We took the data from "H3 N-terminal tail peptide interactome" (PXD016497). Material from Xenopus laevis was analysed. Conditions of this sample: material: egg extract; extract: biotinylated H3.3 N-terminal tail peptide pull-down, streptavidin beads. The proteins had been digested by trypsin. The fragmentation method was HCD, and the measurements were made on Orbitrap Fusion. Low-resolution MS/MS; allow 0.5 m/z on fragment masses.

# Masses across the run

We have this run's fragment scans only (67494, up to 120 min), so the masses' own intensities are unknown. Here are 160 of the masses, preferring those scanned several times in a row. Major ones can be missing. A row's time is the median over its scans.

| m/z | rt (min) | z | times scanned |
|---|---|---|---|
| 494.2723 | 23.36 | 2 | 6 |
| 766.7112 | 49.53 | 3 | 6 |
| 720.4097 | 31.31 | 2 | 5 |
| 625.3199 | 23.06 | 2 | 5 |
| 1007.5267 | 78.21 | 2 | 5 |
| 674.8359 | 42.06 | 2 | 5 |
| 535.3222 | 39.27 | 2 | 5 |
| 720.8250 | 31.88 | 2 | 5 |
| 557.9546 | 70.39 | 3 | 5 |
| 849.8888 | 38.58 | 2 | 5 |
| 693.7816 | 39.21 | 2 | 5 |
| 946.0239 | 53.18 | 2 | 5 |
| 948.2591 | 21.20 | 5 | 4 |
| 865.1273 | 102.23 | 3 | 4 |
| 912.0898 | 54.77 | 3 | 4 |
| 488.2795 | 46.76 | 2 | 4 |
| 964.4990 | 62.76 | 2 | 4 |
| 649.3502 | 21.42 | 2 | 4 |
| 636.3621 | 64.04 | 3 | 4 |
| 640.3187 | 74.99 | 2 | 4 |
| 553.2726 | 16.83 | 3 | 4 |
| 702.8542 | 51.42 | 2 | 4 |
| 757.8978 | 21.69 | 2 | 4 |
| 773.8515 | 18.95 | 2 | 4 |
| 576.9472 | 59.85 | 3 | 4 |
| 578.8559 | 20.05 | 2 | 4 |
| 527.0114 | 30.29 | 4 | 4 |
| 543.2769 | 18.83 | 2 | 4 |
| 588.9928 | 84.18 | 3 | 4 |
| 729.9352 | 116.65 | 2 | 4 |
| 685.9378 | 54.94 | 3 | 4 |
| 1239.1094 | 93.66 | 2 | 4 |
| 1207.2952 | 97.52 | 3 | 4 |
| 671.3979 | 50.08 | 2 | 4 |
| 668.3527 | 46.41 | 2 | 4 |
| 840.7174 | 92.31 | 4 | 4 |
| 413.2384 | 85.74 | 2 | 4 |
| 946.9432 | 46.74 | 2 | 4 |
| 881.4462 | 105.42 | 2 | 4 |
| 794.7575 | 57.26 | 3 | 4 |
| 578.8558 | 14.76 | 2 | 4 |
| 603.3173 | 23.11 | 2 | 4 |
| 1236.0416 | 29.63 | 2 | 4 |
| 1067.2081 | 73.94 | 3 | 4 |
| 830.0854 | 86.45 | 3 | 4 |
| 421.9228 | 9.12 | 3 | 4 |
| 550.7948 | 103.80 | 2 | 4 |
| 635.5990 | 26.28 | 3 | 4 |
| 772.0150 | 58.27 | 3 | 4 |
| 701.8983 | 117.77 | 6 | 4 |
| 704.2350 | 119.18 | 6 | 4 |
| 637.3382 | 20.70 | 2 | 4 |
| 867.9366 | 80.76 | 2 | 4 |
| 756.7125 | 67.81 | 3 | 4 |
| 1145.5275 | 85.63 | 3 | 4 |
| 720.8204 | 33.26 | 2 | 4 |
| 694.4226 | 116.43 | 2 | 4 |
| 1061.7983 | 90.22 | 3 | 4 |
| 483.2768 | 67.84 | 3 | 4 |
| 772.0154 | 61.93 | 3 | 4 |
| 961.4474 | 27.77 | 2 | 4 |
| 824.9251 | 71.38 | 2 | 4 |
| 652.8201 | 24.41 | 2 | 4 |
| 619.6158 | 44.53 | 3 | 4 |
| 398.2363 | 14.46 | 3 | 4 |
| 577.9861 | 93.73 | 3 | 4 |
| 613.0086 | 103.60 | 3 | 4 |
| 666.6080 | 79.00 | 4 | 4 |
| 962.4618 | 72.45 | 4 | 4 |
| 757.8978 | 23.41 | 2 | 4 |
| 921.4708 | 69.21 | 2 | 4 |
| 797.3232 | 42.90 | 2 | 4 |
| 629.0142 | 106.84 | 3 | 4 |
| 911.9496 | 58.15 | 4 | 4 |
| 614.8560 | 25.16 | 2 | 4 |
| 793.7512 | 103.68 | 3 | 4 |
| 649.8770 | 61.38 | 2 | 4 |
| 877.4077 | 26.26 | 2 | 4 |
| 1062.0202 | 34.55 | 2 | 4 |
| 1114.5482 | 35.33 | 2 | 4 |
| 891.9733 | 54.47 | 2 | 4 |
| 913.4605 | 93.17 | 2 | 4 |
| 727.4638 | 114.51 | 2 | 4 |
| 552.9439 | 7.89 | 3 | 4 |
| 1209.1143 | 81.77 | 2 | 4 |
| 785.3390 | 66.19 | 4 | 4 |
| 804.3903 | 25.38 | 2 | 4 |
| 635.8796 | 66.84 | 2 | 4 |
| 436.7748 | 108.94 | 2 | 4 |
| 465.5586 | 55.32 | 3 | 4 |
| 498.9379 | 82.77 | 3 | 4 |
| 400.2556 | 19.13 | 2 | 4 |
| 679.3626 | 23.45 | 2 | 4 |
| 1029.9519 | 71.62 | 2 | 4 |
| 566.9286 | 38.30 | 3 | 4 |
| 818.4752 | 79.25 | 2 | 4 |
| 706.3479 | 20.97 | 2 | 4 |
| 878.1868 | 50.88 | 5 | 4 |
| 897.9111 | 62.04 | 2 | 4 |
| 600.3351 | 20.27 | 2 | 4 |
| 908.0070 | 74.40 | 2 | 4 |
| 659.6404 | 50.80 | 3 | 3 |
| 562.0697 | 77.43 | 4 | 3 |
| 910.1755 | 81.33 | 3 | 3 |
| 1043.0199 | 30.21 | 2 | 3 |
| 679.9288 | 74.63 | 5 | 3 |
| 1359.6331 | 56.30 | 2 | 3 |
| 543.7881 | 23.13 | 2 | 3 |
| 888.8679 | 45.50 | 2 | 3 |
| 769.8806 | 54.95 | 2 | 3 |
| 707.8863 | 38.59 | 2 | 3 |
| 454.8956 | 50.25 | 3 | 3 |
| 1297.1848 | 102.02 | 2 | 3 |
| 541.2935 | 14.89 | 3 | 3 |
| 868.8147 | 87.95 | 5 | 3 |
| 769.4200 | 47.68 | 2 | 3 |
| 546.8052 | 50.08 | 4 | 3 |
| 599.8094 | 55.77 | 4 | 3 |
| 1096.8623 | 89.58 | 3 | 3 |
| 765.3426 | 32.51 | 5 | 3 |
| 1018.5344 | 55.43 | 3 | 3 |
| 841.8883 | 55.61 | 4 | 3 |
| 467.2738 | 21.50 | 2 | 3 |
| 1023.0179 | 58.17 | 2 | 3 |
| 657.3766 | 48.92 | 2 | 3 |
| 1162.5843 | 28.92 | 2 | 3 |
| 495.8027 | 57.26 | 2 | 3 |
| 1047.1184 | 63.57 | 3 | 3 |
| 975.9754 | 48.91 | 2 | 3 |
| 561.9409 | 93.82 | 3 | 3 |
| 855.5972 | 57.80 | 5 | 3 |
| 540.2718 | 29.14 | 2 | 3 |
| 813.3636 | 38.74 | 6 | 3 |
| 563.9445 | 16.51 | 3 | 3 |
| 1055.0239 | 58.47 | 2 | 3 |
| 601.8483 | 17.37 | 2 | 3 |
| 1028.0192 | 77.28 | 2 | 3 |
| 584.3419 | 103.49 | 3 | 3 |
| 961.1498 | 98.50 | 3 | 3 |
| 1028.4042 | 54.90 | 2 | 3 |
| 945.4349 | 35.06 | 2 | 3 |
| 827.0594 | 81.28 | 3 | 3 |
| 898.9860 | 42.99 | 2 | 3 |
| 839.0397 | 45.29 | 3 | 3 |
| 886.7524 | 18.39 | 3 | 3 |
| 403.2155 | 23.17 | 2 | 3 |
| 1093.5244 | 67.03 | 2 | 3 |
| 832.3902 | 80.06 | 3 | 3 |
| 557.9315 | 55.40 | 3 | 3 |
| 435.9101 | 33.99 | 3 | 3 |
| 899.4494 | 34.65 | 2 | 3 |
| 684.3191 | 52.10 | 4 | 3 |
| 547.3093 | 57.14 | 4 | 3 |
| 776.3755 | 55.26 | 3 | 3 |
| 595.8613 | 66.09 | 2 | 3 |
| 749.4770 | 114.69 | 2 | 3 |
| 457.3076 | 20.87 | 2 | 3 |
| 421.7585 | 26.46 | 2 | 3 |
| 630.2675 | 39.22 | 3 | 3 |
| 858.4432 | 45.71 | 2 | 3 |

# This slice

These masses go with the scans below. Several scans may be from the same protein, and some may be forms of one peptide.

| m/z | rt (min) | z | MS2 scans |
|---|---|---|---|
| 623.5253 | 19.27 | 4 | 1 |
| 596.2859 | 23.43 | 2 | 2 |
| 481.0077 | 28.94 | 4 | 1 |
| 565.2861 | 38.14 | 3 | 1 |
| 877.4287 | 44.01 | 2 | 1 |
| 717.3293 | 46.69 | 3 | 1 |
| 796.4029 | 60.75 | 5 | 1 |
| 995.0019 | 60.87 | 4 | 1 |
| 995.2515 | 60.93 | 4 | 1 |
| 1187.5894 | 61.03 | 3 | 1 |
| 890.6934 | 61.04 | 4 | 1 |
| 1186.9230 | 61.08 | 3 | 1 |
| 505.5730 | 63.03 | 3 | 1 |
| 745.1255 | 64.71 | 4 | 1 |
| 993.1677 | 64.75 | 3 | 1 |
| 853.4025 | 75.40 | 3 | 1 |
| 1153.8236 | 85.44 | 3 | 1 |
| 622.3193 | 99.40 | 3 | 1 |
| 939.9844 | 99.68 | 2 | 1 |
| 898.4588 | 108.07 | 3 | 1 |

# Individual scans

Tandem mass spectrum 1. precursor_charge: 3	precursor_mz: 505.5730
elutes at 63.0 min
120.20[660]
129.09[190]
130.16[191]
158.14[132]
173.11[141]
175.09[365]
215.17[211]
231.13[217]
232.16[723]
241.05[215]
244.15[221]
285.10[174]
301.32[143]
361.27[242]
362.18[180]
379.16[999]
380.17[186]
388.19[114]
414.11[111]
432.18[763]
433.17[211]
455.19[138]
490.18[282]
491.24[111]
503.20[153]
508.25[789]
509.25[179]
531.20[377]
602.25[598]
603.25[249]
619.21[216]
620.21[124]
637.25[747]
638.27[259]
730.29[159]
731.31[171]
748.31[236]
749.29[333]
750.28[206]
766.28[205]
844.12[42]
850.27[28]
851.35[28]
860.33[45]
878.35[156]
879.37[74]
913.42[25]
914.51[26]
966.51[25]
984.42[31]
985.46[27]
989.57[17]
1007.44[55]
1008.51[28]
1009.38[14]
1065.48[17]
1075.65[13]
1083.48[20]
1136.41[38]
Annotation:
175.09	y1
232.16	y2
379.16	y3
508.25	y4
637.25	y5
766.28	y6
913.42	y7
984.42	y8
1083.48	y9
432.18	b3
531.20	b4
602.25	b5
749.29	b6
878.35	b7
1007.44	b8
1136.41	b9
158.14	y1-NH3
215.17	y2-NH3
490.18	y4-H2O
619.21	y5-H2O
748.31	y6-H2O
966.51	y8-H2O
414.11	b3-H2O
731.31	b6-H2O
860.33	b7-H2O
503.20	a4
120.20	immonium F
380.17	y3 13C
433.17	b3 13C
491.24	y4-H2O 13C
509.25	y4 13C
603.25	b5 13C
638.27	y5 13C
750.28	b6 13C
879.37	b7 13C
1008.51	b8 13C
Best candidate: FFHVAFEEEFGR - 99%

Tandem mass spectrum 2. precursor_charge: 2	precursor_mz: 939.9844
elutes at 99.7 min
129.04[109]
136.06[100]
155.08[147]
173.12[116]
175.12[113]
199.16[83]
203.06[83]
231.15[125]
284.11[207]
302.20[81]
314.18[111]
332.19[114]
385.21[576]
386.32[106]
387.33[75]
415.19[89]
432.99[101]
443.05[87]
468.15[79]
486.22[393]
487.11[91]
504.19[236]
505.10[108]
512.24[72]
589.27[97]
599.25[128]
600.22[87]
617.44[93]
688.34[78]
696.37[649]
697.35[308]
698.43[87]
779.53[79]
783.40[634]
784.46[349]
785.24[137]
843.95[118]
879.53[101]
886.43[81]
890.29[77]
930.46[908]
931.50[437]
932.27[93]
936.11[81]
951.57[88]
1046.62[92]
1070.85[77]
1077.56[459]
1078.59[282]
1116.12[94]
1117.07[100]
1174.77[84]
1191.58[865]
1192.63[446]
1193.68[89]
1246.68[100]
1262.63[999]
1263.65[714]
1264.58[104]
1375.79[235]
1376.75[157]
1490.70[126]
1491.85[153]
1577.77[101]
Annotation:
175.12	y1
385.21	y3
486.22	y4
696.37	y6
783.40	y7
930.46	y8
1077.56	y9
1191.58	y10
1262.63	y11
1375.79	y12
1490.70	y13
1577.77	y14
173.12	b2
302.20	b3
504.19	b5
468.15	y4-H2O
155.08	b2-H2O
284.11	b3-H2O
589.27	a6
599.25	y5 or b6-H2O
386.32	y3 13C
487.11	y4 13C
505.10	b5 13C
697.35	y6 13C
784.46	y7 13C
1078.59	y9 13C
1192.63	y10 13C
1263.65	y11 13C
1376.75	y12 13C
Best candidate: ATESDIANFFSPLTPIR - 99%

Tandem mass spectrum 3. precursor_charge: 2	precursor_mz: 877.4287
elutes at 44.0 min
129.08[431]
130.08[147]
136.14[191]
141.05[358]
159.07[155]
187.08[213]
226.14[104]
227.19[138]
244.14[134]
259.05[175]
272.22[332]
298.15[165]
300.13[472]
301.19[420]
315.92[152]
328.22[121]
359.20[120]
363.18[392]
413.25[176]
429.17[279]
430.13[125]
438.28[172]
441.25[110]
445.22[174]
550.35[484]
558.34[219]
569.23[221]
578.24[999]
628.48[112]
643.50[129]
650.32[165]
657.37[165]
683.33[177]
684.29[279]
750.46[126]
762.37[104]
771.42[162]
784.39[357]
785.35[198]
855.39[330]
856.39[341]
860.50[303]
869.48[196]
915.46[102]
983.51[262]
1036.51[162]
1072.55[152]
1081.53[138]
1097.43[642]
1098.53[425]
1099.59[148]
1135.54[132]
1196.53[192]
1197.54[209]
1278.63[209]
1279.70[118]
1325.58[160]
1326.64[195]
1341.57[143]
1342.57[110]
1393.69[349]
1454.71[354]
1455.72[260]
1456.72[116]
Annotation:
187.08	y2
413.25	y4
569.23	y5
683.33	y6
784.39	y7
855.39	y8
983.51	y9
1097.43	y10
1196.53	y11
1325.58	y12
1454.71	y13
300.13	b2
429.17	b3
558.34	b4
657.37	b5
771.42	b6
1341.57	b11
298.15	y3-H2O
272.22	a2
159.07	immonium W
785.35	y7 13C
1098.53	y10 13C
1342.57	b11 13C
1455.72	y13 13C
Best candidate: IWEEVNQATNRPEAP - 99%

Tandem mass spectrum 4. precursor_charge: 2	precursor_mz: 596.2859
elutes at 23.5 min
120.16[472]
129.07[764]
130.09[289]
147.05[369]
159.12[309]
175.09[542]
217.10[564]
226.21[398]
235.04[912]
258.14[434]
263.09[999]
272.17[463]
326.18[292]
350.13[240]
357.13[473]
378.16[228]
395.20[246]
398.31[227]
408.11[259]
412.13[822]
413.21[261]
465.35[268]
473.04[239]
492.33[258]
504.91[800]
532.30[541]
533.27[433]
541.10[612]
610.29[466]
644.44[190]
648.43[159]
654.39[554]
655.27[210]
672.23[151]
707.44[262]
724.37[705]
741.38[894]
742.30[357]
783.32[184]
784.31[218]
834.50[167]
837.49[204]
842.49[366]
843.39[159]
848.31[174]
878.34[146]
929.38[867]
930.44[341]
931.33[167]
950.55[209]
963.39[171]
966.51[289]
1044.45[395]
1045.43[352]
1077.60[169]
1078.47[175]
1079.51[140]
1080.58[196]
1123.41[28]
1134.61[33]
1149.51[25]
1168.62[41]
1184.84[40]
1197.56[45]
Annotation:
147.05	y1
412.13	y3
541.10	y4
654.39	y5
741.38	y6
842.49	y7
929.38	y8
465.35	y8²⁺
1044.45	y9
263.09	b2
350.13	b3
129.07	y1-H2O
395.20	y3-NH3
235.04	a2
413.21	y3 13C
655.27	y5 13C
742.30	y6 13C
843.39	y7 13C
930.44	y8 13C
Best candidate: FDSTSLEHQK - 99%

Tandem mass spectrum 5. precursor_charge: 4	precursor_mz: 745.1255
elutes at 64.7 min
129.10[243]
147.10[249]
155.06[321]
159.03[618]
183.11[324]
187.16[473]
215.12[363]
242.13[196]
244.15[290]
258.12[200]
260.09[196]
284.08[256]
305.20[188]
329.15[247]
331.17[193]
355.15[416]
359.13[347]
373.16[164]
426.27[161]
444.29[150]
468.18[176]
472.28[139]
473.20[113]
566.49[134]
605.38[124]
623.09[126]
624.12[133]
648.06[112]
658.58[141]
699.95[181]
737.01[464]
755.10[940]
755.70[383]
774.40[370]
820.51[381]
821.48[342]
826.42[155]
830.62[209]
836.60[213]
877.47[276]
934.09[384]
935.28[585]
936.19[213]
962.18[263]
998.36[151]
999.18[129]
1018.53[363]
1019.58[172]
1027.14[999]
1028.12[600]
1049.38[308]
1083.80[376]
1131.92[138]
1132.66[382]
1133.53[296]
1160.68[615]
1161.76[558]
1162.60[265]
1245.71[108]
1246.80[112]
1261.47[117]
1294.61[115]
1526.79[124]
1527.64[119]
Annotation:
147.10	y1
305.20	y3
468.18	y4
605.38	y5
1018.53	y9
1132.66	y10
1261.47	y11
699.95	y12²⁺
1526.79	y14
820.51	y15²⁺
934.09	y17²⁺
623.09	y17³⁺
998.36	y18²⁺
1027.14	y19²⁺
1083.80	y20²⁺
1131.92	y21²⁺
1160.68	y22²⁺
774.40	y22³⁺
215.12	b2
373.16	b4
472.28	b5
658.58	b6
129.10	y1-H2O
284.08	b3-H2O
355.15	b4-H2O
1246.80	b24-H2O²⁺
187.16	a2
444.29	a5
755.10	y21³⁺ or y14-H2O²⁺
159.03	immonium W
1019.58	y9 13C
1133.53	y10 13C
1527.64	y14 13C
Best candidate: ITSAVWGPLGENIIAGHENGELNHYSAK - 99%

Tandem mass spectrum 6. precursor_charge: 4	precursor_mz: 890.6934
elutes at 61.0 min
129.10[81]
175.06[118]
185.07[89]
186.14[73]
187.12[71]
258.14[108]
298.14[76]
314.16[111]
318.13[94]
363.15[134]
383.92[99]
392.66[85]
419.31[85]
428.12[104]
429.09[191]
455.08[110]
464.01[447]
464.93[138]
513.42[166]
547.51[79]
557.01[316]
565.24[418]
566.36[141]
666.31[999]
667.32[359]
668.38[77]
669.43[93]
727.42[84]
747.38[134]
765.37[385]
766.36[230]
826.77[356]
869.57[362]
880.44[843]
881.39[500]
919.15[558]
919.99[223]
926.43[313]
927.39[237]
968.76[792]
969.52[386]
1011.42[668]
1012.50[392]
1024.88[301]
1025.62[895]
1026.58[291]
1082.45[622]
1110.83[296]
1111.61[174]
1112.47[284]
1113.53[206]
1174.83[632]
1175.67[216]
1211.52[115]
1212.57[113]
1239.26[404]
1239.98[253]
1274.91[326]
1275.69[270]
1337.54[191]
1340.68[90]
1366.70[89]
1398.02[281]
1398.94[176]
Annotation:
175.06	y1
363.15	y3
565.24	y5
666.31	y6
765.37	y7
880.44	y8
1011.42	y9
1082.45	y10
1211.52	y11
727.42	y14²⁺
392.66	b7²⁺
428.12	b8²⁺
926.43	b9
513.42	b10²⁺
1112.47	b11
557.01	b11²⁺
869.57	b16²⁺
919.15	b17²⁺
968.76	b18²⁺
1024.88	b19²⁺
1110.83	b22²⁺
1174.83	b23²⁺
1239.26	b24²⁺
826.77	b24³⁺
1274.91	b25²⁺
1398.02	b27²⁺
258.14	y2-H2O
747.38	y7-H2O
464.01	b9²⁺ or y4
566.36	y5 13C
667.32	y6 13C
881.39	y8 13C
927.39	b9 13C
1012.50	y9 13C
1113.53	b11 13C
Best candidate: TERPVNSAAVSPIYDHVVLGGGQEAMDVTTTSTR picked at isotope +1 - 90%

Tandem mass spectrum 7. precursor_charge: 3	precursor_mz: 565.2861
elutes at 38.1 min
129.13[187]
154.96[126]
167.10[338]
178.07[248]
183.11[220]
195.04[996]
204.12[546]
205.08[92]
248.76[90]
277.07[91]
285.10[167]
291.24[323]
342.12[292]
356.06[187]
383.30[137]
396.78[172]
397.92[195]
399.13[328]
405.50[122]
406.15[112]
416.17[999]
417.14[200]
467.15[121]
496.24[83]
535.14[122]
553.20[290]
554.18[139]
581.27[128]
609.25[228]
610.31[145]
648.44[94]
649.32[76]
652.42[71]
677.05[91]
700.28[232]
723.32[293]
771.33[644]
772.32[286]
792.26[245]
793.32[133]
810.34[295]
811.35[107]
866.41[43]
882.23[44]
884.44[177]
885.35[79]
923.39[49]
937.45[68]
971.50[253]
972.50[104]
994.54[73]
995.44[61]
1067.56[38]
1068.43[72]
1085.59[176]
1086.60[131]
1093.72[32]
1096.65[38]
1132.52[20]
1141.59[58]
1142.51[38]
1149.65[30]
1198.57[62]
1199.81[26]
Annotation:
204.12	y2
416.17	y4
553.20	y5
277.07	y5²⁺
700.28	y6
771.33	y7
884.44	y8
971.50	y9
1085.59	y10
1198.57	y11
648.44	y12²⁺
677.05	y13²⁺
195.04	b2
342.12	b3
399.13	b4
496.24	b5
248.76	b5²⁺
609.25	b6
723.32	b7
810.34	b8
406.15	b8²⁺
923.39	b9
994.54	b10
1141.59	b11
129.13	y1-H2O
866.41	y8-H2O
1067.56	y10-H2O
1068.43	y10-NH3
396.78	b8-H2O²⁺
167.10	a2
581.27	a6
417.14	y4 13C
554.18	y5 13C
772.32	y7 13C
811.35	b8 13C
885.35	y8 13C
972.50	y9 13C
1086.60	y10 13C
1142.51	b11 13C
Best candidate: GHFGPINSLAFHPDGK - 99%

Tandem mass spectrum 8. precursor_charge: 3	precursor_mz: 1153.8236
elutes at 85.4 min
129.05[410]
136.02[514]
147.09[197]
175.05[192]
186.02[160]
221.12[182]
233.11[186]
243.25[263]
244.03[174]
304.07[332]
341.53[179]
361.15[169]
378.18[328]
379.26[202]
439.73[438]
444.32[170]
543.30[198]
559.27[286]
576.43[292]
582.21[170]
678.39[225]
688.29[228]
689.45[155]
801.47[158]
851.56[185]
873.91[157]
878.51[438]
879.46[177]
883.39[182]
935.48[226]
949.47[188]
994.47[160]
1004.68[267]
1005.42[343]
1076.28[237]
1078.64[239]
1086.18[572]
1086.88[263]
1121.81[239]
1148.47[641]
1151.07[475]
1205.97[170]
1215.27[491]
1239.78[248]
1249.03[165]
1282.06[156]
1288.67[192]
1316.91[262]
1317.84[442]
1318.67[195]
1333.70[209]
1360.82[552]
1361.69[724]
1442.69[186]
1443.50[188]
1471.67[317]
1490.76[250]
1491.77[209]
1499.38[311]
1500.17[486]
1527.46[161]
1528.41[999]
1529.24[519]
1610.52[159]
Annotation:
175.05	y1
444.32	y3
878.51	y7
439.73	y7²⁺
576.43	y10²⁺
678.39	y12²⁺
873.91	y15²⁺
1004.68	y18²⁺
1086.18	y19²⁺
1215.27	y21²⁺
1288.67	y22²⁺
1316.91	y23²⁺
1360.82	y24²⁺
1499.38	y27²⁺
1527.46	y28²⁺
186.02	b3
243.25	b4
1205.97	y21-H2O²⁺
559.27	y4 or b8-H2O
136.02	immonium Y
879.46	y7 13C
Best candidate: GGAGYGGGYSGFEEYGGFNNYGFGTDGFDDRLR - 99%

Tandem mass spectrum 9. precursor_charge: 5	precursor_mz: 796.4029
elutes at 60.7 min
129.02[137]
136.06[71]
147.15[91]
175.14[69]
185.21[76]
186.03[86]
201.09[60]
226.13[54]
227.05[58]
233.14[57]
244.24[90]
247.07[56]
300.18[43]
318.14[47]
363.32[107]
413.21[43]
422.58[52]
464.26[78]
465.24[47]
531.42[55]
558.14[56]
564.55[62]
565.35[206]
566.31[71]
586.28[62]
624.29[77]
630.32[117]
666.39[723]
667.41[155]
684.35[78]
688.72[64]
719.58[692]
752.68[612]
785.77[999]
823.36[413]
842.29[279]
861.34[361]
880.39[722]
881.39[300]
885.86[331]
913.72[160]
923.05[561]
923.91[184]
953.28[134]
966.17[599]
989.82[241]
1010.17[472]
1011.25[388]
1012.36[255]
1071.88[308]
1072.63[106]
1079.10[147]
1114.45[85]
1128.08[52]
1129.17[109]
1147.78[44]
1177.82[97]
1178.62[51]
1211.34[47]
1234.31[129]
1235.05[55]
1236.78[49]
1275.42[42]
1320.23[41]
Annotation:
175.14	y1
363.32	y3
464.26	y4
565.35	y5
666.39	y6
880.39	y8
318.14	b5²⁺
630.32	b11²⁺
1010.17	b18²⁺
719.58	b19³⁺
1128.08	b20²⁺
752.68	b20³⁺
1177.82	b21²⁺
785.77	b21³⁺
1234.31	b22²⁺
823.36	b22³⁺
842.29	b23³⁺
861.34	b24³⁺
923.05	b26³⁺
966.17	b27³⁺
989.82	b28³⁺
1071.88	b30³⁺
136.06	immonium Y
566.31	y5 13C
667.41	y6 13C
881.39	y8 13C
Best candidate: TFRTERPVNSAAISPIYDHVVLGGGQEAMDVTTTSTR picked at isotope +1 - 85%

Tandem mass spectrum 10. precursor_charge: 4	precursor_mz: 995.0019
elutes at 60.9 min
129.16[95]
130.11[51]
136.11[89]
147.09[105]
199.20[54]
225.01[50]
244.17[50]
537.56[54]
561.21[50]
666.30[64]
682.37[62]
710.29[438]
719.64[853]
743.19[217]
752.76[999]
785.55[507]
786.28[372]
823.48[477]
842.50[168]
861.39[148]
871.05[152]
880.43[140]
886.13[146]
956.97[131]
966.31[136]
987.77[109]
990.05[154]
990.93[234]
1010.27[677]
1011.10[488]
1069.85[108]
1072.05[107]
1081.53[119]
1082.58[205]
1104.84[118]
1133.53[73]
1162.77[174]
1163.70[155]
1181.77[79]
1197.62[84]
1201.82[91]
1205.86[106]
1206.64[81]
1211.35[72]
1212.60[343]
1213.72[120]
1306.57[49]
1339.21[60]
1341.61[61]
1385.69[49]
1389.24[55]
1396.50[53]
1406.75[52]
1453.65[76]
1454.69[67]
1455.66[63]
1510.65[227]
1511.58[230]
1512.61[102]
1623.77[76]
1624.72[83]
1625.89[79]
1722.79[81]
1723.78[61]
Annotation:
666.30	y6
880.43	y8
1082.58	y10
1211.35	y11
1396.50	y13
1453.65	y14
1510.65	y15
1623.77	y16
1722.79	y17
987.77	b8
871.05	b16²⁺
1010.27	b18²⁺
719.64	b19³⁺
752.76	b20³⁺
785.55	b21³⁺
823.48	b22³⁺
842.50	b23³⁺
861.39	b24³⁺
1104.84	b31³⁺
1205.86	b34³⁺
136.11	immonium Y
1454.69	y14 13C
1511.58	y15 13C
1624.72	y16 13C
1723.78	y17 13C
Best candidate: TFRTERPVNSAAISPIYDHVVLGGGQEAMDVTTTSTR - 90%

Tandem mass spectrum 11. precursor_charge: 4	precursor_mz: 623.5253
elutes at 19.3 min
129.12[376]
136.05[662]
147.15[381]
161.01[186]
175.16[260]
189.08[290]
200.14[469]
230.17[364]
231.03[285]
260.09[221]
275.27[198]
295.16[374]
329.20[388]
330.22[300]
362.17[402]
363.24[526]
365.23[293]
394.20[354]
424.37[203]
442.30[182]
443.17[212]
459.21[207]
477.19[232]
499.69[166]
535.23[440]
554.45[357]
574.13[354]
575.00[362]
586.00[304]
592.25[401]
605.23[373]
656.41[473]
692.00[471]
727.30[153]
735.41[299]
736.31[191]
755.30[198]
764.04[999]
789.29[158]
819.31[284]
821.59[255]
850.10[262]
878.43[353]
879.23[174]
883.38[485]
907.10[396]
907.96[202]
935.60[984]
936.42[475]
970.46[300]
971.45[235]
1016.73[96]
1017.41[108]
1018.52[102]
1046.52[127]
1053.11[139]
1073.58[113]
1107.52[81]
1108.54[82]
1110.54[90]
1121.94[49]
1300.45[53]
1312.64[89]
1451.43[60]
Annotation:
175.16	y1
443.17	y3
883.38	y7
970.46	y8
1107.52	y9
554.45	y9²⁺
656.41	y11²⁺
692.00	y12²⁺
735.41	y13²⁺
764.04	y14²⁺
821.59	y15²⁺
850.10	y16²⁺
878.43	y17²⁺
586.00	y17³⁺
907.10	y18²⁺
935.60	y19²⁺
1017.41	y20²⁺
189.08	b2
260.09	b3
459.21	b5
1451.43	y13-H2O
161.01	a2
442.30	y7²⁺ or b5-NH3
605.23	y18³⁺ or b6-NH3
136.05	immonium Y
971.45	y8 13C
Best candidate: GMAQAYGGGGDGSAGFHSGHFVHMR - 99%

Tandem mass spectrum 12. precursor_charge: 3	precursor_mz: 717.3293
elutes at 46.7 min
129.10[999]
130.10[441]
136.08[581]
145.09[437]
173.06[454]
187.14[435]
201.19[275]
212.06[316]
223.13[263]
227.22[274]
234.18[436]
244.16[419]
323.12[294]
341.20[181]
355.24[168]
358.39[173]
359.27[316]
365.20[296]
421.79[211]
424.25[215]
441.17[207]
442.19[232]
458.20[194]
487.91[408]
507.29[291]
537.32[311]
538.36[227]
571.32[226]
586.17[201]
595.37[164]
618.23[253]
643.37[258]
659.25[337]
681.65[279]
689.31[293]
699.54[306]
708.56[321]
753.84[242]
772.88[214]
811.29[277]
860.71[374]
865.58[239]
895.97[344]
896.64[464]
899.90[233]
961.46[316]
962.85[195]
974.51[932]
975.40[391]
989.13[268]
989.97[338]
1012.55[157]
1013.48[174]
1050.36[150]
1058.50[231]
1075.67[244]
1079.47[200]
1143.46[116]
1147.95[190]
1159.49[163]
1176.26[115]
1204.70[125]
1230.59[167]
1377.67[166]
Annotation:
234.18	y2
365.20	y3
507.29	y5
1058.50	y10
1159.49	y11
1230.59	y12
1377.67	y13
689.31	y13²⁺
753.84	y14²⁺
860.71	y16²⁺
896.64	y17²⁺
173.06	b2
359.27	b4
772.88	b15²⁺
129.10	y1-H2O
571.32	y11-H2O²⁺
212.06	b3-H2O
341.20	b4-H2O
145.09	a2
Best candidate: ATGEADVEFATHEDAVAAMSK - 99%

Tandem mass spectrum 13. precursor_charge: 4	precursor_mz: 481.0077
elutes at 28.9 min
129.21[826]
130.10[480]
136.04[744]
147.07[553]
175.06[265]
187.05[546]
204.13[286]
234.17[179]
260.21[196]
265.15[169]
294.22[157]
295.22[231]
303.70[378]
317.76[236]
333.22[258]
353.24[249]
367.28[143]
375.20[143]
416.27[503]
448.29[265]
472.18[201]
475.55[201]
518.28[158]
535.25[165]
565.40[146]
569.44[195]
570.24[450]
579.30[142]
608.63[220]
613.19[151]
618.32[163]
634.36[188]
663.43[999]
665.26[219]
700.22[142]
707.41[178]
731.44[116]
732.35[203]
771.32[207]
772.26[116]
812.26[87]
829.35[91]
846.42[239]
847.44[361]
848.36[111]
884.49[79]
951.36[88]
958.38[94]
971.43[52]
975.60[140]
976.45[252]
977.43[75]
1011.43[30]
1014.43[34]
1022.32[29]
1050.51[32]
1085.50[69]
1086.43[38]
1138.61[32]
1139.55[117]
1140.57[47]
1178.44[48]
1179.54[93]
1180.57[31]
Against scan 7, this peptide measures about 227.17 Da heavier. Recurring here: that scan's y2, y4, y6, y7, y8, y9 and y10. Shifted by that mass: that scan's b3 to 569.44 (b5 here).
Annotation:
147.07	y1
204.13	y2
416.27	y4
700.22	y6
771.32	y7
884.49	y8
971.43	y9
1085.50	y10
847.44	y16²⁺
565.40	y16³⁺
569.44	b5
475.55	b9²⁺
317.76	b9³⁺
129.21	y1-H2O
187.05	y2-NH3
535.25	y5-H2O or b15³⁺
772.26	y7 13C
1086.43	y10 13C
Best candidate: VKGHFGPINSLAFHPDGK - 98%

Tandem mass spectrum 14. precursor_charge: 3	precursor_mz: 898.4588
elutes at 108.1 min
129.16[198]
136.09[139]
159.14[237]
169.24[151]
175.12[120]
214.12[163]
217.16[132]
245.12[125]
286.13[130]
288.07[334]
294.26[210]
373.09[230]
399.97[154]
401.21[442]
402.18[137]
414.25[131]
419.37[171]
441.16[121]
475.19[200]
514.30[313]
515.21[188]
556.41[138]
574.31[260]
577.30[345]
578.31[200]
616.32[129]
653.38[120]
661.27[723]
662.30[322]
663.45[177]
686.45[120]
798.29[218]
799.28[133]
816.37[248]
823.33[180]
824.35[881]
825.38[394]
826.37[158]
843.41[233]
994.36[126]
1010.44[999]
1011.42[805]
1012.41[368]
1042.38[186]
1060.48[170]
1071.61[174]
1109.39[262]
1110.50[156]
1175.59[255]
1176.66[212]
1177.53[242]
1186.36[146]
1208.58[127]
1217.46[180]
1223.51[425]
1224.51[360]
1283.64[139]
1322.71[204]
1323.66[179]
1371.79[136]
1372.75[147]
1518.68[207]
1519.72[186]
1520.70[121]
Annotation:
175.12	y1
475.19	y4
574.31	y5
824.35	y7
1010.44	y8
1109.39	y9
1223.51	y10
1322.71	y11
1518.68	y13
288.07	b3
401.21	b4
514.30	b5
1175.59	b11
1371.79	b13
686.45	b13²⁺
286.13	y2-H2O
843.41	b8-H2O
373.09	a4
661.27	y6 or b6
1060.48	b10 or b19²⁺
136.09	immonium Y
159.14	immonium W
402.18	b4 13C
825.38	y7 13C
1011.42	y8 13C
1110.50	y9 13C
1176.66	b11 13C
1224.51	y10 13C
1323.66	y11 13C
1519.72	y13 13C
Best candidate: DGDLLFTVAKDPVVNVWYSVNGER - 99%

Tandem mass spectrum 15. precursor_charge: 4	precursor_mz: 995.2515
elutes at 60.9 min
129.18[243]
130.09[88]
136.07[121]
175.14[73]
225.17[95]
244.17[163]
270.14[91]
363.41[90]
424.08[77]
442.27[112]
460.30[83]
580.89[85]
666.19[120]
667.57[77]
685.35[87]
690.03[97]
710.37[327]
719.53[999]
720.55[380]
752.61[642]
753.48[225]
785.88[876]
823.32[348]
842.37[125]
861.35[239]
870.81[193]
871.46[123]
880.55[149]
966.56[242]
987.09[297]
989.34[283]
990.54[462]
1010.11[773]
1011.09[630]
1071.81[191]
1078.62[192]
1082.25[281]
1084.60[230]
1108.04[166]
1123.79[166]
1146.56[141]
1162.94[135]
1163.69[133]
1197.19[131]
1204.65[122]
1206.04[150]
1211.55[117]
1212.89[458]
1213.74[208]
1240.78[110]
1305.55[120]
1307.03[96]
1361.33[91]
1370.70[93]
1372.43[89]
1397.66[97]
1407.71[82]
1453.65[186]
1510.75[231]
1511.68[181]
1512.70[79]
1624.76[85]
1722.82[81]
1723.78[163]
Annotation:
175.14	y1
666.19	y6
1082.25	y10
1211.55	y11
1453.65	y14
870.81	b16²⁺
1010.11	b18²⁺
1078.62	b19²⁺
719.53	b19³⁺
752.61	b20³⁺
785.88	b21³⁺
823.32	b22³⁺
989.34	b28³⁺
1723.78	b16-NH3
667.57	b18-H2O³⁺
1722.82	y17 or b16-H2O
990.54	precursor-H2O⁴⁺
136.07	immonium Y
Best candidate: TFRTERPVNSAAISPIYDHVVLGGGQEAMDVTTTSTR picked at isotope +1 - 90%

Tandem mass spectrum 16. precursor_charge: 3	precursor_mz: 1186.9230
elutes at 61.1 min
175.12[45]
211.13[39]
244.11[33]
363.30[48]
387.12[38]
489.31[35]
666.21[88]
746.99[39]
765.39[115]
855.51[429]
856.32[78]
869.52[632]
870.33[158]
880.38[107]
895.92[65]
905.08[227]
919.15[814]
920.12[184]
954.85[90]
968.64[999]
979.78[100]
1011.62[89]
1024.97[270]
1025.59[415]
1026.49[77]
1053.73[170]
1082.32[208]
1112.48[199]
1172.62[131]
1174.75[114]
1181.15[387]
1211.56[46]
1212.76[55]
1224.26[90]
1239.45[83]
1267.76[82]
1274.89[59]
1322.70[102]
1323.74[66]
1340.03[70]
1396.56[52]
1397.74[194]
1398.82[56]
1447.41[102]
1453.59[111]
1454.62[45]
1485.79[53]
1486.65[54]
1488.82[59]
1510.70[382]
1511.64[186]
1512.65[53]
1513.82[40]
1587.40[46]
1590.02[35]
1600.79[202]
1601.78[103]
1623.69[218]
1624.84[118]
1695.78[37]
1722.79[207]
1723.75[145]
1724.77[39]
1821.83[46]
Annotation:
175.12	y1
363.30	y3
666.21	y6
765.39	y7
880.38	y8
1011.62	y9
1211.56	y11
1396.56	y13
1453.59	y14
1510.70	y15
1623.69	y16
1722.79	y17
1821.83	y18
979.78	y19²⁺
1224.26	y23²⁺
1267.76	y24²⁺
954.85	y28³⁺
387.12	b3
855.51	b8
1112.48	b11
1322.70	b13
1485.79	b14
1600.79	b15
869.52	b16²⁺
919.15	b17²⁺
968.64	b18²⁺
1024.97	b19²⁺
1053.73	b20²⁺
1082.32	b21²⁺
1174.75	b23²⁺
1239.45	b24²⁺
1274.89	b25²⁺
1340.03	b26²⁺
1397.74	b27²⁺
1447.41	b28²⁺
1181.15	precursor-H2O³⁺
856.32	b8 13C
1323.74	b13 13C
1454.62	y14 13C
1486.65	b14 13C
1511.64	y15 13C
1601.78	b15 13C
1624.84	y16 13C
1723.75	y17 13C
Best candidate: TERPVNSAAVSPIYDHVVLGGGQEAMDVTTTSTR - 99%

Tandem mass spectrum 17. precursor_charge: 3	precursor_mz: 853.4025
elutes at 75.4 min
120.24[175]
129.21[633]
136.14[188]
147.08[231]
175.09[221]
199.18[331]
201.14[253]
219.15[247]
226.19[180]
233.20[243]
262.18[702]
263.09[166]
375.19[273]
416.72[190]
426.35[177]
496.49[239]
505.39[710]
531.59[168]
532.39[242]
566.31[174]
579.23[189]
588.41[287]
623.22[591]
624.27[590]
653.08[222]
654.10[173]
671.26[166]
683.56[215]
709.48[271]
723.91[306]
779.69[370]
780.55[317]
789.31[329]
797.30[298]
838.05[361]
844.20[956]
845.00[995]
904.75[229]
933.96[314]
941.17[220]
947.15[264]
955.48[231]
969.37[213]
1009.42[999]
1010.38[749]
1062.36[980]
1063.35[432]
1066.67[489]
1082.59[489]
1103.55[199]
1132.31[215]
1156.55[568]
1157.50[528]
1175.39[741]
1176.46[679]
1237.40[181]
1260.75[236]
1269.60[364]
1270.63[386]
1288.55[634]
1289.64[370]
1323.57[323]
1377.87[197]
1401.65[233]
Annotation:
175.09	y1
797.30	y6
1009.42	y8
505.39	y8²⁺
1156.55	y9
1269.60	y10
416.72	b8²⁺
1062.36	b10
1175.39	b11
588.41	b11²⁺
1288.55	b12
1401.65	b13
531.59	b10²⁺ or y13-H2O³⁺
579.23	y4 or b11-H2O²⁺
120.24	immonium F
1010.38	y8 13C
1063.35	b10 13C
1176.46	b11 13C
1289.64	b12 13C
Best candidate: DRTSGSVEDDLIIFPDDCEFKR picked at isotope +1 - 99%

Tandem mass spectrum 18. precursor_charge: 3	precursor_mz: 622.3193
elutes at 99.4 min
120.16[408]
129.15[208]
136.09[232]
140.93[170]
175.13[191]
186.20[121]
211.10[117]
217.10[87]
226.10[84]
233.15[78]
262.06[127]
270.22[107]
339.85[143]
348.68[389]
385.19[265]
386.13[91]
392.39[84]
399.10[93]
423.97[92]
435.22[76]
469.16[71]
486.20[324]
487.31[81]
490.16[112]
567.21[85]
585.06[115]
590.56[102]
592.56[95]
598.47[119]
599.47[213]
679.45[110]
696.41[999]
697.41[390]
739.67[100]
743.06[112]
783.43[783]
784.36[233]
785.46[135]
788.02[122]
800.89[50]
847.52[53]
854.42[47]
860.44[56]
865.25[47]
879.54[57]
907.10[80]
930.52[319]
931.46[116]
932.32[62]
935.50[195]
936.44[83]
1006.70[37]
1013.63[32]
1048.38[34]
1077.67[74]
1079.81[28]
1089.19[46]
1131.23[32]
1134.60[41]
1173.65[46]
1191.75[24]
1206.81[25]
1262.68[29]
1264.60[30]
Annotation:
175.13	y1
385.19	y3
486.20	y4
599.47	y5
696.41	y6
348.68	y6²⁺
783.43	y7
392.39	y7²⁺
930.52	y8
1077.67	y9
1191.75	y10
1262.68	y11
854.42	y15²⁺
490.16	b5
935.50	b9
469.16	y4-NH3
1173.65	y10-H2O
270.22	y2-H2O or b3-H2O
679.45	y12-H2O²⁺ or y6-NH3
120.16	immonium F
386.13	y3 13C
487.31	y4 13C
697.41	y6 13C
784.36	y7 13C
931.46	y8 13C
936.44	b9 13C
Best candidate: ASESDIANFFSPLTPIR - 99%

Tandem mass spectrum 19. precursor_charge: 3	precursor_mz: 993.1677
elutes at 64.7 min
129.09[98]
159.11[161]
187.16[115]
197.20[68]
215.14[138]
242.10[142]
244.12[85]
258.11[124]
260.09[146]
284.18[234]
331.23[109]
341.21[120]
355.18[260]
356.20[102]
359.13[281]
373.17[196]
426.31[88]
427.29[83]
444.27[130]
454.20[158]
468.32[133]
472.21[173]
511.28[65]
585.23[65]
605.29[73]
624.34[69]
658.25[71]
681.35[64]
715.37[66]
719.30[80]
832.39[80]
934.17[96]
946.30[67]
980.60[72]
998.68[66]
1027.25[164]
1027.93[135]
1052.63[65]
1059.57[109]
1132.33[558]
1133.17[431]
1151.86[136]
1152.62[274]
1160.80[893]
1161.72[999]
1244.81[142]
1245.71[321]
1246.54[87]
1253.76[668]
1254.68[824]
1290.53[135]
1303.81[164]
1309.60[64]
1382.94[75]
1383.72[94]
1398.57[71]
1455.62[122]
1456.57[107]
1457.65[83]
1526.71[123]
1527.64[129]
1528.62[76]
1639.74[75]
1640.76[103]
Same neutral mass as scan 5, at another charge and at about the same time. Recurring here: that scan's b6, y4, y5, y14, y17²⁺, y18²⁺, y19²⁺ and y22²⁺.
Annotation:
468.32	y4
605.29	y5
719.30	y6
832.39	y7
1398.57	y12
1455.62	y13
1526.71	y14
1639.74	y15
585.23	y16³⁺
934.17	y17²⁺
998.68	y18²⁺
1027.25	y19²⁺
1160.80	y22²⁺
1253.76	y23²⁺
215.14	b2
373.17	b4
472.21	b5
658.25	b6
715.37	b7
980.60	b19²⁺
129.09	y1-H2O
1244.81	y23-H2O²⁺
197.20	b2-H2O
284.18	b3-H2O
355.18	b4-H2O
454.20	b5-H2O
187.16	a2
444.27	a5
1132.33	y21²⁺ or y10
159.11	immonium W
1456.57	y13 13C
1527.64	y14 13C
Best candidate: ITSAVWGPLGENIIAGHENGELNHYSAK - 99%

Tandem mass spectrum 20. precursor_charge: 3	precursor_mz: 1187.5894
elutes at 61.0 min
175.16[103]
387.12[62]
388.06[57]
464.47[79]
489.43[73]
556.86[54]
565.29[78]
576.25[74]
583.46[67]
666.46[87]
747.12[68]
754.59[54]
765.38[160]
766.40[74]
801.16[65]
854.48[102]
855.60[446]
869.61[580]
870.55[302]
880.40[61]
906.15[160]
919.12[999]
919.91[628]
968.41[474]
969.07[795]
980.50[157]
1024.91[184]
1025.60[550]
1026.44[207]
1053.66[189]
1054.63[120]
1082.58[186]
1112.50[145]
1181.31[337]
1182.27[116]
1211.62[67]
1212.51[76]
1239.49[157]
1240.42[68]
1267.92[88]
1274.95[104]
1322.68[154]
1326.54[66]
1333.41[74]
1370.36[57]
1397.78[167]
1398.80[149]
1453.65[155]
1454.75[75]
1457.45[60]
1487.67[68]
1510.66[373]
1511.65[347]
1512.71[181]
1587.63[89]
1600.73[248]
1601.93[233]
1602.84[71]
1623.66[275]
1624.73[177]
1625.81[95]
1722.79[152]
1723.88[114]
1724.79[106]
Annotation:
175.16	y1
666.46	y6
765.38	y7
880.40	y8
1082.58	y10
1211.62	y11
1453.65	y14
1510.66	y15
1623.66	y16
1722.79	y17
1267.92	y24²⁺
387.12	b3
583.46	b5
855.60	b8
1025.60	b10
1112.50	b11
556.86	b11²⁺
1322.68	b13
1600.73	b15
801.16	b15²⁺
869.61	b16²⁺
919.12	b17²⁺
968.41	b18²⁺
1024.91	b19²⁺
1053.66	b20²⁺
1239.49	b24²⁺
1274.95	b25²⁺
1397.78	b27²⁺
1181.31	precursor-H2O³⁺
1026.44	b10 13C
1454.75	y14 13C
1511.65	y15 13C
1624.73	y16 13C
1723.88	y17 13C
Best candidate: TERPVNSAAVSPIYDHVVLGGGQEAMDVTTTSTR picked at isotope +2 - 95%

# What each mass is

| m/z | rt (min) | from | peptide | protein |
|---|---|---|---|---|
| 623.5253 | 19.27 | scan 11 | GMAQAYGGGGDGSAGFHSGHFVHMR | hnrnph3.S |
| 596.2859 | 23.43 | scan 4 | FDSTSLEHQK | eif3i |
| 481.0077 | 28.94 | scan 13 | VKGHFGPINSLAFHPDGK | eif3i |
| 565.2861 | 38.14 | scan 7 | GHFGPINSLAFHPDGK | eif3i |
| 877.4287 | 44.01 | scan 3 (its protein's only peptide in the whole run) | IWEEVNQATNRPEAP | Large ribosomal subunit protein bL19m (A0A974CV22) (rests on one peptide) |
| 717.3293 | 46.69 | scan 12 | ATGEADVEFATHEDAVAAMSK | hnrnph3.S |
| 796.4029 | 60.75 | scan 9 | TFRTERPVNSAAISPIYDHVVLGGGQEAMDVTTTSTR picked at isotope +1 | a variant or close relative of eif3i |
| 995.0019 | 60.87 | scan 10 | TFRTERPVNSAAISPIYDHVVLGGGQEAMDVTTTSTR | a variant or close relative of eif3i |
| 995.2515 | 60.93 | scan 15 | TFRTERPVNSAAISPIYDHVVLGGGQEAMDVTTTSTR picked at isotope +1 | a variant or close relative of eif3i |
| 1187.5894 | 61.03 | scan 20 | TERPVNSAAVSPIYDHVVLGGGQEAMDVTTTSTR picked at isotope +2 | eif3i |
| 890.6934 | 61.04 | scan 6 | TERPVNSAAVSPIYDHVVLGGGQEAMDVTTTSTR picked at isotope +1 | eif3i |
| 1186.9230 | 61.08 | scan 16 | TERPVNSAAVSPIYDHVVLGGGQEAMDVTTTSTR | eif3i |
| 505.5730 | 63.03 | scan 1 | FFHVAFEEEFGR | eif3i |
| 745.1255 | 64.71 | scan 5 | ITSAVWGPLGENIIAGHENGELNHYSAK | eif3i |
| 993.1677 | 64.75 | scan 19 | ITSAVWGPLGENIIAGHENGELNHYSAK | eif3i |
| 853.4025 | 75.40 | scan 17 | DRTSGSVEDDLIIFPDDCEFKR picked at isotope +1 | adrm1-a |
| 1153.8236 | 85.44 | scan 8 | GGAGYGGGYSGFEEYGGFNNYGFGTDGFDDRLR | hnrnph3.S |
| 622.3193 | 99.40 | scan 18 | ASESDIANFFSPLTPIR | a variant or close relative of hnrnph3.S |
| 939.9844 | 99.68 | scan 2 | ATESDIANFFSPLTPIR | hnrnph3.S |
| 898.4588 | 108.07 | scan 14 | DGDLLFTVAKDPVVNVWYSVNGER | eif3i |

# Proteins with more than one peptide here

- Scans 1, 4, 5, 6, 7, 9, 10, 13, 14, 15, 16, 19 and 20: 8 peptides of Eukaryotic translation initiation factor 3 subunit I (eif3i, Q66J51) or of its close relatives.
- Scans 2, 8, 11, 12 and 18: 5 peptides of Heterogeneous nuclear ribonucleoprotein H3 isoform X1 (hnrnph3.S, A0A1L8FER8) or of its close relatives.